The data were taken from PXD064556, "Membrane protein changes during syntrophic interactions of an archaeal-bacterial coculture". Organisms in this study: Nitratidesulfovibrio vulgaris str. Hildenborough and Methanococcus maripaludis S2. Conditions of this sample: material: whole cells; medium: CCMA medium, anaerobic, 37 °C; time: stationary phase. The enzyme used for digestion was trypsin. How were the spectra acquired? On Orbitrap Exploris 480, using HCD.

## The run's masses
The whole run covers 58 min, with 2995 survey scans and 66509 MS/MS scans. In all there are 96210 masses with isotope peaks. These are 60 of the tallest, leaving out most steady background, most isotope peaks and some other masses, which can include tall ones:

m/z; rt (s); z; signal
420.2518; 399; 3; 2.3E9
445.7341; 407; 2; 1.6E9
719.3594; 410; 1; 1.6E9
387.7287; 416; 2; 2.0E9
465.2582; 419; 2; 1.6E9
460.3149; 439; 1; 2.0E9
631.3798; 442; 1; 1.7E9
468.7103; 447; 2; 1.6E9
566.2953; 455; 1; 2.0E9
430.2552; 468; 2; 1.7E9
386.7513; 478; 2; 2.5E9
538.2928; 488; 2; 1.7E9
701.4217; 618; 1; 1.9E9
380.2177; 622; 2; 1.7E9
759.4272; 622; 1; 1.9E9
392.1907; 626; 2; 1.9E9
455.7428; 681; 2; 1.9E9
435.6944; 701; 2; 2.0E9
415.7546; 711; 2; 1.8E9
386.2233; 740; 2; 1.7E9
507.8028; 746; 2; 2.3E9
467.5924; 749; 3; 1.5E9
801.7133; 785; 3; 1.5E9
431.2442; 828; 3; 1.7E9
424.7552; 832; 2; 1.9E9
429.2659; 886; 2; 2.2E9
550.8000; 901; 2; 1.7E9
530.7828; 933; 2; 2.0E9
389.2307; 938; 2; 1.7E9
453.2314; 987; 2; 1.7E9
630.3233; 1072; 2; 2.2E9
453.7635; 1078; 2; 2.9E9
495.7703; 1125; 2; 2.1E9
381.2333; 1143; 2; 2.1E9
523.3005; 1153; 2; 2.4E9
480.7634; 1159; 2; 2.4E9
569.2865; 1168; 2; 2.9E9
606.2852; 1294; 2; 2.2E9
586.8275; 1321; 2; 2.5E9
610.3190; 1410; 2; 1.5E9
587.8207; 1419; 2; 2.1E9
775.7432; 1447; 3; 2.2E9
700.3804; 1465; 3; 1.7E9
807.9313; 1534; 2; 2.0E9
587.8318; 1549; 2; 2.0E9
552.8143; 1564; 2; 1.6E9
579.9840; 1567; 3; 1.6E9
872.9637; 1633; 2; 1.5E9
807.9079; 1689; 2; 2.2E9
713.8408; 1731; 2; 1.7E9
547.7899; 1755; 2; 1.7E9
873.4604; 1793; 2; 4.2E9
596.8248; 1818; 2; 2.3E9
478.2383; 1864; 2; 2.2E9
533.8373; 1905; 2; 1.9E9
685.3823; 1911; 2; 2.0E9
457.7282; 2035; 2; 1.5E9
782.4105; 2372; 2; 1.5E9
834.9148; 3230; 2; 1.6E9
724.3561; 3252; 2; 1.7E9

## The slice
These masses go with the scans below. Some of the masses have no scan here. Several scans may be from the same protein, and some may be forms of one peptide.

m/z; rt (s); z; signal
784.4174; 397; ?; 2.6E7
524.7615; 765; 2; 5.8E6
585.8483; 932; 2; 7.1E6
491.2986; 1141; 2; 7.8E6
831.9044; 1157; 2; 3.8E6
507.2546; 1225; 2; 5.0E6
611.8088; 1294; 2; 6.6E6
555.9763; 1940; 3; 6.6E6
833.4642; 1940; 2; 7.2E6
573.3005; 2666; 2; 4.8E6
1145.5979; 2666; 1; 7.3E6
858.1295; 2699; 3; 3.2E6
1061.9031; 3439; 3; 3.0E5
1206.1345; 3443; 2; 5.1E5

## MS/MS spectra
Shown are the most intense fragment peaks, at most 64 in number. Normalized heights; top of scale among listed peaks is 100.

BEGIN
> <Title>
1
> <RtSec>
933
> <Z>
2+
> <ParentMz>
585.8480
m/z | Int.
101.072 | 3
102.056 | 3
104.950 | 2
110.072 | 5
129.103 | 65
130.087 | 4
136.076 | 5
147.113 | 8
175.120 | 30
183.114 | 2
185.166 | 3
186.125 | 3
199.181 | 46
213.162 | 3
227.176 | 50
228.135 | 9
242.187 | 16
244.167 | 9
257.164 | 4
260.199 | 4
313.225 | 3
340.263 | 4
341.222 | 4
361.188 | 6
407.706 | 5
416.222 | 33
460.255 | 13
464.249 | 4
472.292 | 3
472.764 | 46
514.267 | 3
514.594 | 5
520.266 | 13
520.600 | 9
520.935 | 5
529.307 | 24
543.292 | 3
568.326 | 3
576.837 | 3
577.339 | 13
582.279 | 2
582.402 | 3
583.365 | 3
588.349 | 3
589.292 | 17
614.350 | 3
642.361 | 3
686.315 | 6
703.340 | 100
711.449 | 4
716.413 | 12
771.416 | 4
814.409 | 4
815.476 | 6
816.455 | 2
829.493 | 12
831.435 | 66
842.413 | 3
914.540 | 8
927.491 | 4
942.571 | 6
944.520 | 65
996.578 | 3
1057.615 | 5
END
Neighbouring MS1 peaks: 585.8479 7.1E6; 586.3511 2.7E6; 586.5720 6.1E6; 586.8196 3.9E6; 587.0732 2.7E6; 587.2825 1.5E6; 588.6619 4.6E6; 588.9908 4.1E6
Possible sequences:
- LLLKNEVADR: almost certain, 99%
Fragment annotation: 703.340 -> y6; 831.435 -> y7; 944.520 -> y8; 227.176 -> b2; 472.764 -> y8^2+; 199.181 -> a2; 416.222 -> y7^2+; 175.120 -> y1; 529.307 -> y9^2+; 589.292 -> y5; 242.187 -> internal-LK; 460.255 -> y4; 577.339 -> precursor-NH3^2+; 361.188 -> y3; 686.315 -> y6-NH3; 1057.615 -> y9; 407.706 -> y7-NH3^2+; 464.249 -> y8-NH3^2+; 814.409 -> y7-NH3; 340.263 -> b3; 711.449 -> b6; 927.491 -> y8-NH3; 582.402 -> b5; 996.578 -> b9; 102.056 -> Imm-E

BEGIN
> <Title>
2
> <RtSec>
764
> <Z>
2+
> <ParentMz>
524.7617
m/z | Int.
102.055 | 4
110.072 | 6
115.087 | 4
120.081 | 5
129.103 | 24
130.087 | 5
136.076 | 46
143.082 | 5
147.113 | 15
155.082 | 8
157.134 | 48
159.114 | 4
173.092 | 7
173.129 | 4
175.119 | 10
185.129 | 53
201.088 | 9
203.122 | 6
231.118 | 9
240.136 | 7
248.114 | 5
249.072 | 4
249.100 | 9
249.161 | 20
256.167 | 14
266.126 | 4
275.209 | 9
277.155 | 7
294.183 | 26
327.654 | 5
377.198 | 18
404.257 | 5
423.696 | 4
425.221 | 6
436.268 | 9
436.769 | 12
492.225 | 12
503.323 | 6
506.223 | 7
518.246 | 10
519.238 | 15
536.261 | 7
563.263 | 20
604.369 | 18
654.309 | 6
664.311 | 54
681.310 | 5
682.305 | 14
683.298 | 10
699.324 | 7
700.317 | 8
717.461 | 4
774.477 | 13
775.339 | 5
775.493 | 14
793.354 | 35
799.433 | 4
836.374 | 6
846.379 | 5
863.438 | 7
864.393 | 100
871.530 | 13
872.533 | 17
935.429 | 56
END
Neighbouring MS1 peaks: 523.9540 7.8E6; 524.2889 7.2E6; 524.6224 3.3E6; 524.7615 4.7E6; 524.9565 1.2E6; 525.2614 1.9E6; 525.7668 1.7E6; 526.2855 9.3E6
Possible sequences:
- IAAETADAMR: almost certain, 99%
Fragment annotation: 864.393 -> y8; 935.429 -> y9; 664.311 -> y6; 185.129 -> b2; 157.134 -> a2; 793.354 -> y7; 563.263 -> y5; 377.198 -> y3; 256.167 -> b3; 492.225 -> y4; 175.119 -> y1; 201.088 -> internal-AE; 155.082 -> internal-TA-H2O; 173.092 -> internal-TA; 654.309 -> b7-H2O; 846.379 -> y8-H2O; 143.082 -> internal-AA; 775.339 -> y7-H2O; 423.696 -> y8-H2O^2+; 115.087 -> internal-AA-CO; 102.055 -> Imm-E
Probably mixed in: QHVGNYPGITVEKK (3+), giving 147.113 -> y1; 266.126 -> b2; 275.209 -> y2; 503.323 -> y4; 536.261 -> b5; 604.369 -> y5; 699.324 -> b6; 774.477 -> y7; 871.530 -> y8

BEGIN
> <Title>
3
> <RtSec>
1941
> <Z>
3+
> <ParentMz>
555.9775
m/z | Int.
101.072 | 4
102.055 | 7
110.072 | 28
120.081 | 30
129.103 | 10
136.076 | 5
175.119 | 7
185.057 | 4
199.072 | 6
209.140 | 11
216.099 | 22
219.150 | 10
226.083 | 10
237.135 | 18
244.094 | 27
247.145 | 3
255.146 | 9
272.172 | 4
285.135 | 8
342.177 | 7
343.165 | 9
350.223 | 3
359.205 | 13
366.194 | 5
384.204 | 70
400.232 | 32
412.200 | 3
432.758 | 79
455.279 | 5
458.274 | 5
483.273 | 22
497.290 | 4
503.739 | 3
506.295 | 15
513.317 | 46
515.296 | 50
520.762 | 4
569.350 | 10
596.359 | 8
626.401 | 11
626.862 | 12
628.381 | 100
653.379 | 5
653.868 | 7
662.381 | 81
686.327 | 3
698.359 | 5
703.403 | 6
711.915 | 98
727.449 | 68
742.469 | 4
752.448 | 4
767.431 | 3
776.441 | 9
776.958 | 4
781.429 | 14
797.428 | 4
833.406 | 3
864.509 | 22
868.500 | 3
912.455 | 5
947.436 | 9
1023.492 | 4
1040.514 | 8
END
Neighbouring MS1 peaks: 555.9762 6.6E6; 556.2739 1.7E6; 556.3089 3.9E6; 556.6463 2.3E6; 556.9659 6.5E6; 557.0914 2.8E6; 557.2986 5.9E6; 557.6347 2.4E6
Possible sequences:
- NEVADRLNQILGAPR: almost certain, 99%
Fragment annotation: 711.915 -> y13^2+; 662.381 -> y12^2+; 513.317 -> y5; 400.232 -> y4; 244.094 -> b2; 216.099 -> a2; 626.862 -> y11^2+; 626.401 -> y6; 226.083 -> b2-H2O; 569.350 -> y10^2+; 343.165 -> b3; 255.146 -> y2-NH3; 776.441 -> y14^2+; 1040.514 -> b9; 653.868 -> y12-NH3^2+; 102.055 -> Imm-E; 175.119 -> y1; 703.403 -> y13-NH3^2+; 653.379 -> y12-H2O^2+; 912.455 -> b8; 272.172 -> y2; 1023.492 -> b9-NH3; 101.072 -> Imm-Q; 520.762 -> b9^2+; 767.431 -> y14-H2O^2+; 868.500 -> y8

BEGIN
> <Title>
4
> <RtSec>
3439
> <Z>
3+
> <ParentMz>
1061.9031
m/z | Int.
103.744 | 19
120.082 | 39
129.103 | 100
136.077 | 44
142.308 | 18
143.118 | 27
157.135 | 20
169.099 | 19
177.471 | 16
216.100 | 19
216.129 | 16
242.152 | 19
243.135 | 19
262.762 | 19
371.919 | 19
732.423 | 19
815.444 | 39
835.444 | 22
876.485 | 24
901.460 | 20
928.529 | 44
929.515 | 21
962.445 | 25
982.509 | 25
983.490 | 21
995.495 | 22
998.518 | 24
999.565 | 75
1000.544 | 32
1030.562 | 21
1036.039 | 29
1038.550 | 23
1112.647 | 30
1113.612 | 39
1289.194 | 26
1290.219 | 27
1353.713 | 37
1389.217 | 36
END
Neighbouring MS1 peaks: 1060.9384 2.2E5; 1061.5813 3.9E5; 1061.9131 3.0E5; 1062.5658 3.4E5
Possible sequences:
- AEGIGQIMTVISDIADQTNLLALNAAIEAAR via the M+1 peak: about even, 55%
Fragment annotation: 999.565 -> y10; 928.529 -> y9; 1113.612 -> b11; 815.444 -> y8; 1112.647 -> y11; 982.509 -> b10-H2O; 983.490 -> b10-NH3; 901.460 -> b9

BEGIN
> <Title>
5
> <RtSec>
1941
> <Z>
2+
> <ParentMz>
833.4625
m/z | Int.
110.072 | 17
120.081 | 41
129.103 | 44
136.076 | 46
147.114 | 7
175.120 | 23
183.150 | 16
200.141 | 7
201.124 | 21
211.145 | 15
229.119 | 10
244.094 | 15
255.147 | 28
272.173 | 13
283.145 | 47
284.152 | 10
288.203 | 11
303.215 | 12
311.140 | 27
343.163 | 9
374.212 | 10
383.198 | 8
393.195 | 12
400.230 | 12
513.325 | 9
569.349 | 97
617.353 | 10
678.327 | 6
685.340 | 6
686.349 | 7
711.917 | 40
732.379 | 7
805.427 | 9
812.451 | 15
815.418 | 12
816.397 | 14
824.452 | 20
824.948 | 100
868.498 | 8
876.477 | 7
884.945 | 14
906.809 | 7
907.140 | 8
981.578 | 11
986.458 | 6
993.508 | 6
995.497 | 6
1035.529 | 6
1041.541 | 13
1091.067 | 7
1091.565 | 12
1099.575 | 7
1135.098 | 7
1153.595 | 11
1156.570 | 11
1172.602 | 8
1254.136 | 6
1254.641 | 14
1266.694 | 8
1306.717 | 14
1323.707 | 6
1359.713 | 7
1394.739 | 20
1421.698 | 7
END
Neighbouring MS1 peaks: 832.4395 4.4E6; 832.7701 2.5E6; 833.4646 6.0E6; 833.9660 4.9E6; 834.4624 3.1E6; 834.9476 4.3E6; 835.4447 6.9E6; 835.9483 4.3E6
Same neutral mass as scan 3, in a different charge state and at about the same time. The peaks in common include that scan's b3, y1, y2, y4, y5, y8, y10^2+ and y13^2+.
Possible sequences:
- NEVADRLNQILGAPR: almost certain, 99%
Fragment annotation: 824.948 -> precursor-NH3^2+; 569.349 -> y10^2+; 711.917 -> y13^2+; 255.147 -> y2-NH3; 175.120 -> y1; 201.124 -> internal-EV-CO; 824.452 -> precursor-H2O^2+; 1394.739 -> b13; 244.094 -> b2; 1306.717 -> y12-NH3; 272.173 -> y2; 400.230 -> y4; 1153.595 -> b10; 981.578 -> y9; 229.119 -> internal-EV; 513.325 -> y5; 343.163 -> b3; 868.498 -> y8; 1266.694 -> b11; 383.198 -> y4-NH3; 685.340 -> b6; 1323.707 -> b12
Probably mixed in: FYVTTPIYYVNAKPHLGHAYTTIVADSMR (4+), giving 311.140 -> b2; 393.195 -> y3; 678.327 -> y6; 993.508 -> y9; 1156.570 -> y10; 1421.698 -> y13

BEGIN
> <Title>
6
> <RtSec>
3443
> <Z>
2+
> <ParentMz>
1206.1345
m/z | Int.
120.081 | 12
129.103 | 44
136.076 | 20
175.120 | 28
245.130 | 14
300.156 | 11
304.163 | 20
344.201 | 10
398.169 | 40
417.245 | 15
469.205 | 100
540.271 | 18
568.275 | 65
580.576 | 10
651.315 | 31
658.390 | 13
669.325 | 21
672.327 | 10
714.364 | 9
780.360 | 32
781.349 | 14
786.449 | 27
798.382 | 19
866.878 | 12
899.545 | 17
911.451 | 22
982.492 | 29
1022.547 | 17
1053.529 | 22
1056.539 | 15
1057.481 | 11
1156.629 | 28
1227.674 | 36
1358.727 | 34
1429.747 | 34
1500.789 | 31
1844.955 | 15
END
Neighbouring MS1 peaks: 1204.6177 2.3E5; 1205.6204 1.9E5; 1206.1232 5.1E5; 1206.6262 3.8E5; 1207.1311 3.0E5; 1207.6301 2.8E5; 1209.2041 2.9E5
Possible sequences:
- (pyro)-QSAQAVTELAAMAQELQQLIER: highly likely, 90%
Fragment annotation: 469.205 -> b5; 568.275 -> b6; 398.169 -> b4; 1227.674 -> y10; 1429.747 -> y12; 1358.727 -> y11; 780.360 -> b8-H2O; 651.315 -> b7-H2O; 1500.789 -> y13; 982.492 -> b10; 1156.629 -> y9; 175.120 -> y1; 786.449 -> y6; 911.451 -> b9; 1053.529 -> b11; 669.325 -> b7; 304.163 -> y2; 899.545 -> y7; 417.245 -> y3; 781.349 -> b8-NH3; 658.390 -> y5

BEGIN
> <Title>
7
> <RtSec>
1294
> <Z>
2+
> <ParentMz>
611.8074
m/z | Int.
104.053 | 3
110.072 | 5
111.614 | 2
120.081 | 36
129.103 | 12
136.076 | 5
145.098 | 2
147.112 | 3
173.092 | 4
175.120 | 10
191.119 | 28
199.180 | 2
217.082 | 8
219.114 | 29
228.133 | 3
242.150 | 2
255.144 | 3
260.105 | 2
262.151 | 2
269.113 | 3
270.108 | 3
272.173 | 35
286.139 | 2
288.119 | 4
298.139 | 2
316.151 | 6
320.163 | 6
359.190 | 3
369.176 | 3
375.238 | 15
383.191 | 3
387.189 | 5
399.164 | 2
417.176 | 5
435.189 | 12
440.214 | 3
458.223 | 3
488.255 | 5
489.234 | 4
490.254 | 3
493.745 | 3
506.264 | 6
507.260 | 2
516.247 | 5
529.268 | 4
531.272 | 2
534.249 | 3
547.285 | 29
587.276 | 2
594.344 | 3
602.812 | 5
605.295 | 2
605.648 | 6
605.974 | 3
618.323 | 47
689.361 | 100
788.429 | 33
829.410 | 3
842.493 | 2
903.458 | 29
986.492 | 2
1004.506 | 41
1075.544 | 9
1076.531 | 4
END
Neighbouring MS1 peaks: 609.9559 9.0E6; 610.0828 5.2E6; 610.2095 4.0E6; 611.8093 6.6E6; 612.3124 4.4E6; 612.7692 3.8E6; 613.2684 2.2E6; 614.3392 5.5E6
Possible sequences:
- FATDVAAGDLSR: almost certain, 99%
Fragment annotation: 689.361 -> y7; 618.323 -> y6; 1004.506 -> y10; 120.081 -> Imm-F; 788.429 -> y8; 903.458 -> y9; 219.114 -> b2; 547.285 -> y5; 191.119 -> a2; 375.238 -> y3; 435.189 -> b4; 175.120 -> y1; 1075.544 -> y11; 217.082 -> internal-TD; 316.151 -> internal-TDV; 320.163 -> b3; 417.176 -> b4-H2O; 516.247 -> b5-H2O; 387.189 -> internal-ATDV; 288.119 -> internal-ATD; 173.092 -> internal-AT; 270.108 -> internal-ATD-H2O; 298.139 -> internal-TDV-H2O; 605.295 -> b6; 262.151 -> y2; 286.139 -> internal-DVA; 242.150 -> internal-VAA; 986.492 -> y10-H2O; 145.098 -> internal-AT-CO

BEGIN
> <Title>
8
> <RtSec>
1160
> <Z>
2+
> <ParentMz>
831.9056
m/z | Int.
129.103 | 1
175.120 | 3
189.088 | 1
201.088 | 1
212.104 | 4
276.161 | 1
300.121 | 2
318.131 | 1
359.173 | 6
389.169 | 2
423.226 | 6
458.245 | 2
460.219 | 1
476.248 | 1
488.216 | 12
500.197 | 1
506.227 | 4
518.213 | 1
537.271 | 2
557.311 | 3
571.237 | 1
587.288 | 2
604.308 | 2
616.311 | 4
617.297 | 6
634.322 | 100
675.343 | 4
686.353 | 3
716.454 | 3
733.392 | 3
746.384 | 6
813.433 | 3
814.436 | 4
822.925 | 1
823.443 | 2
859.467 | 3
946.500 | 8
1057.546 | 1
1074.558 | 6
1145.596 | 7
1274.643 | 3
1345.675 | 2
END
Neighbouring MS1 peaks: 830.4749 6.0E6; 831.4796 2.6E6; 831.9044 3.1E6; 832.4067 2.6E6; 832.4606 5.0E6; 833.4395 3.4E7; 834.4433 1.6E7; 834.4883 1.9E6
Possible sequences:
- TSEAEAQSLAAQEATR: almost certain, 99%
Fragment annotation: 946.500 -> y9; 1145.596 -> y11; 746.384 -> y7; 1074.558 -> y10; 675.343 -> y6; 859.467 -> y8; 1274.643 -> y12; 175.120 -> y1; 300.121 -> b3-H2O; 604.308 -> y5; 389.169 -> b4; 1345.675 -> y13; 518.213 -> b5; 500.197 -> b5-H2O; 318.131 -> b3; 476.248 -> y4; 571.237 -> b6-H2O; 189.088 -> b2

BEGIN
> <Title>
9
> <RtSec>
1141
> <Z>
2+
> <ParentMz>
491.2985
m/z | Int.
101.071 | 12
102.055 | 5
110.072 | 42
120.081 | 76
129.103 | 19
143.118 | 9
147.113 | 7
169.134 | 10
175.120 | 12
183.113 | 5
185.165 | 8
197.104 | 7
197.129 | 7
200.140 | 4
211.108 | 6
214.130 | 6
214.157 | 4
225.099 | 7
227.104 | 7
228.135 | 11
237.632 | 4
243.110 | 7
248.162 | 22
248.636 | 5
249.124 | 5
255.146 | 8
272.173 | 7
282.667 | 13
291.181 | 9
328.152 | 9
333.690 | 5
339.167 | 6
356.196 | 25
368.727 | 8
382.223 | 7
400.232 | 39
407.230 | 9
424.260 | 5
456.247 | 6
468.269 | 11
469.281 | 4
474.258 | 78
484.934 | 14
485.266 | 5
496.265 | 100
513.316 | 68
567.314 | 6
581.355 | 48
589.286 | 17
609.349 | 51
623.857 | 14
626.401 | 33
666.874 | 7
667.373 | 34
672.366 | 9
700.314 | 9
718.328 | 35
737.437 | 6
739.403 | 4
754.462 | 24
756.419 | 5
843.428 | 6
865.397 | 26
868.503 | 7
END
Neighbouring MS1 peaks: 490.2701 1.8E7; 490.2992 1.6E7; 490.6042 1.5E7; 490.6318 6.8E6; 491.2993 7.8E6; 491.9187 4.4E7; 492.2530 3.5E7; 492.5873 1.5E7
Relative to scan 5, this peptide measures about 684.33 Da lighter. Recurring here: that scan's y1, y2, y4, y5 and y8.
Possible sequences:
- LNQILGAPR: almost certain, 99%
Fragment annotation: 513.316 -> y5; 400.232 -> y4; 626.401 -> y6; 356.196 -> b3; 754.462 -> y7; 101.071 -> Imm-Q; 175.120 -> y1; 228.135 -> b2; 255.146 -> y2-NH3; 868.503 -> y8; 272.173 -> y2; 339.167 -> b3-NH3; 737.437 -> y7-NH3; 211.108 -> b2-NH3; 469.281 -> b4; 200.140 -> a2
Probably mixed in: GRPANIFEDPETK (3+), giving 147.113 -> y1; 214.130 -> b2; 248.162 -> y2; 382.223 -> b4; 474.258 -> y4; 496.265 -> b5; 589.286 -> y5; 609.349 -> b6; 718.328 -> y6; 756.419 -> b7; 865.397 -> y7

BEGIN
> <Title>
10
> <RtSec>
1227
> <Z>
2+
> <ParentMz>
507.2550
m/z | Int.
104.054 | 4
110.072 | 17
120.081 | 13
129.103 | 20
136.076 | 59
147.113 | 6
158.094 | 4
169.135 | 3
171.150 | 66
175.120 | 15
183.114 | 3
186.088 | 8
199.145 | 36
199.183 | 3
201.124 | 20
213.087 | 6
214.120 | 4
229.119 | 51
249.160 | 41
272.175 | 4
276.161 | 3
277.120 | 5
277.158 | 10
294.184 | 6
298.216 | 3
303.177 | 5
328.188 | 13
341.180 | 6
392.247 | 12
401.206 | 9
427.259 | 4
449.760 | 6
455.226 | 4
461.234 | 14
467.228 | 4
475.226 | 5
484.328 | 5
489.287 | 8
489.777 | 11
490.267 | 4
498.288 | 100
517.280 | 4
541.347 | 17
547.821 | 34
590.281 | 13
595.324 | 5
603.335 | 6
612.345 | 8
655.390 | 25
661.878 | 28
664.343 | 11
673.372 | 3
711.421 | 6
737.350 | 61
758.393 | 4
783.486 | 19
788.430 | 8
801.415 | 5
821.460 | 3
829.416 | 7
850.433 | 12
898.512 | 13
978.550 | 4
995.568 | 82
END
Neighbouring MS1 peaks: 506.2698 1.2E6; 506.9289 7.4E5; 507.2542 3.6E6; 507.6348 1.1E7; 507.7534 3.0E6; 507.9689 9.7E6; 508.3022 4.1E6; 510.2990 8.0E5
Possible sequences:
- YLFEGQEK: almost certain, 99%
Fragment annotation: 737.350 -> y6; 136.076 -> Imm-Y; 249.160 -> a2; 129.103 -> y1-H2O; 461.234 -> y4; 590.281 -> y5; 120.081 -> Imm-F; 850.433 -> y7; 277.158 -> b2; 147.113 -> y1; 276.161 -> y2
Probably mixed in: VVVEVPDKNGPIVR (3+), giving 175.120 -> y1; 199.145 -> b2; 298.216 -> b3; 427.259 -> b4; 484.328 -> y4; 541.347 -> y5; 655.390 -> y6; 783.486 -> y7; 898.512 -> y8; 995.568 -> y9

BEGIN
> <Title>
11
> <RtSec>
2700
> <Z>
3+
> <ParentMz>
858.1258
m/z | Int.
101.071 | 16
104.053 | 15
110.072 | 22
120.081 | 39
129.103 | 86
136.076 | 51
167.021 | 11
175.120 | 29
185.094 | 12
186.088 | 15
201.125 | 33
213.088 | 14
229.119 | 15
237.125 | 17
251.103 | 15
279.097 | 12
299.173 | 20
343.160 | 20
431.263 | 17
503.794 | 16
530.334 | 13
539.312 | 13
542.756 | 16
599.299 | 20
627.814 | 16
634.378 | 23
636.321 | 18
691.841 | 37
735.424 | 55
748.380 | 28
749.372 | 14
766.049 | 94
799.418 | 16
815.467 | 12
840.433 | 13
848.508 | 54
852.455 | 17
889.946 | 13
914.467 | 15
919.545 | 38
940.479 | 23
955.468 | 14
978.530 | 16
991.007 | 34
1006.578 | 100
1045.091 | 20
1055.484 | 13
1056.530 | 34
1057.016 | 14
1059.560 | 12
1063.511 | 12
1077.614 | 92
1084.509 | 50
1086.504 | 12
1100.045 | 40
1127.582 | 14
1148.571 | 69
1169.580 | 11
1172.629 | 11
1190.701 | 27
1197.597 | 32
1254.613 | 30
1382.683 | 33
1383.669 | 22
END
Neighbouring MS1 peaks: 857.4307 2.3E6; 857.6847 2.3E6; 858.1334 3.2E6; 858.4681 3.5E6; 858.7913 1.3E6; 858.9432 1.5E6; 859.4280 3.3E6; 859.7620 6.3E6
Possible sequences:
- DINLNRNDELGQLASALTTMVKR: almost certain, 99%
Fragment annotation: 1006.578 -> y9; 1077.614 -> y10; 735.424 -> y6; 848.508 -> y7; 1084.509 -> b9; 919.545 -> y8; 691.841 -> b12^2+; 201.125 -> a2; 1382.683 -> b12; 1197.597 -> b10; 1254.613 -> b11; 175.120 -> y1; 748.380 -> b13^2+; 1190.701 -> y11; 634.378 -> y5; 299.173 -> internal-LGQ; 343.160 -> b3; 599.299 -> b10^2+; 852.455 -> precursor-NH3^3+; 627.814 -> b11^2+; 542.756 -> b9^2+; 101.071 -> Imm-Q; 503.794 -> y9^2+; 229.119 -> b2; 186.088 -> internal-GQ; 104.053 -> Imm-M; 955.468 -> b8; 840.433 -> b7; 539.312 -> y10^2+; 1172.629 -> y21^2+
Probably mixed in: MKEGIFFGEGMKFVKDDYPDIYDAVVGLNK (4+), giving 431.263 -> y4; 530.334 -> y5; 815.467 -> y8; 978.530 -> y9

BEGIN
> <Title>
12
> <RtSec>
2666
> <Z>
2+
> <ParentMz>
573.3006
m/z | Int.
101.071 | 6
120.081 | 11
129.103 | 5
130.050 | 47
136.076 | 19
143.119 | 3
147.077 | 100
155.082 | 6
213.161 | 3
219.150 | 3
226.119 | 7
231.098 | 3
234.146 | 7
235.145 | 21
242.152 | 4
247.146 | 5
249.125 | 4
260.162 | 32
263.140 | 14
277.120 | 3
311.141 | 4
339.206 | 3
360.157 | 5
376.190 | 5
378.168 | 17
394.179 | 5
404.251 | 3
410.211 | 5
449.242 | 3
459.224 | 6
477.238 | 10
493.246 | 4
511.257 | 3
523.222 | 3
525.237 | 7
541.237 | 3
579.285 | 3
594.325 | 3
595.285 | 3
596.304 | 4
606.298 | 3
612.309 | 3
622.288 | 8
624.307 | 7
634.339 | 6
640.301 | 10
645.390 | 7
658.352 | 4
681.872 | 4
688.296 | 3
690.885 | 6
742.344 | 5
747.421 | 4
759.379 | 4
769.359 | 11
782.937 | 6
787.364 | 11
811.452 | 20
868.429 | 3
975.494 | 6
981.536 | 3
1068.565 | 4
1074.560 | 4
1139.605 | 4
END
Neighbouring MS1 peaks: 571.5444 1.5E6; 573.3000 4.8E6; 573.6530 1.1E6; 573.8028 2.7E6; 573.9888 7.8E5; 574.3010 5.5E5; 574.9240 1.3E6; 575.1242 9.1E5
Possible sequences:
- VYFTEFVIQ: almost certain, 99%
Fragment annotation: 147.077 -> y1; 130.050 -> y1-NH3; 260.162 -> y2; 235.145 -> a2; 136.076 -> Imm-Y; 378.168 -> internal-FTE; 263.140 -> b2; 120.081 -> Imm-F; 787.364 -> b6; 769.359 -> b6-H2O; 640.301 -> b5; 477.238 -> internal-TEFV; 622.288 -> b5-H2O; 525.237 -> internal-FTEF; 101.071 -> Imm-Q; 360.157 -> internal-FTE-H2O; 410.211 -> b3; 376.190 -> internal-EFV; 247.146 -> internal-FV; 242.152 -> y2-H2O; 249.125 -> internal-FT; 493.246 -> b4-H2O; 759.379 -> a6; 311.141 -> internal-YF; 231.098 -> internal-TE; 277.120 -> internal-EF; 868.429 -> b7-H2O; 511.257 -> b4; 219.150 -> internal-FV-CO; 612.309 -> a5; 213.161 -> internal-VI

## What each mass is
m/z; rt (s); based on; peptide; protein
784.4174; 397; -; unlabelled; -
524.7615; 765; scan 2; IAAETADAMR; Methyl-accepting chemotaxis protein (Q72ED3)
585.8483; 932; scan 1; LLLKNEVADR; Flagellar protein FliL (Q72G16)
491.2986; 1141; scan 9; LNQILGAPR; Flagellar protein FliL (Q72G16)
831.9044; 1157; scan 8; TSEAEAQSLAAQEATR; Methyl-accepting chemotaxis protein (Q72ED3)
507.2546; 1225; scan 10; YLFEGQEK; Methyl-accepting chemotaxis protein (Q72ED3)
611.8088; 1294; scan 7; FATDVAAGDLSR; Methyl-accepting chemotaxis protein (Q72ED3)
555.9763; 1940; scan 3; NEVADRLNQILGAPR; Flagellar protein FliL (Q72G16)
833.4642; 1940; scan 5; NEVADRLNQILGAPR; Flagellar protein FliL (Q72G16)
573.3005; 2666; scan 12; VYFTEFVIQ; Flagellar protein FliL (Q72G16)
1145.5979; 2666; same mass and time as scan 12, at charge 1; VYFTEFVIQ; Flagellar protein FliL (Q72G16)
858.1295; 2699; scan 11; DINLNRNDELGQLASALTTMVKR; Methyl-accepting chemotaxis protein (Q72ED3)
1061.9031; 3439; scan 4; AEGIGQIMTVISDIADQTNLLALNAAIEAAR via the M+1 peak (uncertain); Methyl-accepting chemotaxis protein (Q72ED3), if the peptide is right
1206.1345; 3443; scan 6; (pyro)-QSAQAVTELAAMAQELQQLIER; Methyl-accepting chemotaxis protein (Q72ED3)

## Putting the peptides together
- Scans 1, 3, 5, 9 and 12: 4 peptides of Flagellar protein FliL (DVU_0047, Q72G16, Nitratidesulfovibrio vulgaris). These scans cover residues 141-159 and 163-171 of its 171 residues.
- Scans 2, 6, 7, 8, 10 and 11: 6 peptides of Methyl-accepting chemotaxis protein (DVU_0645, Q72ED3, Nitratidesulfovibrio vulgaris). These scans cover residues 245-252, 318-352, 364-379 and 644-675 of its 679 residues. Scan 4 may belong here too.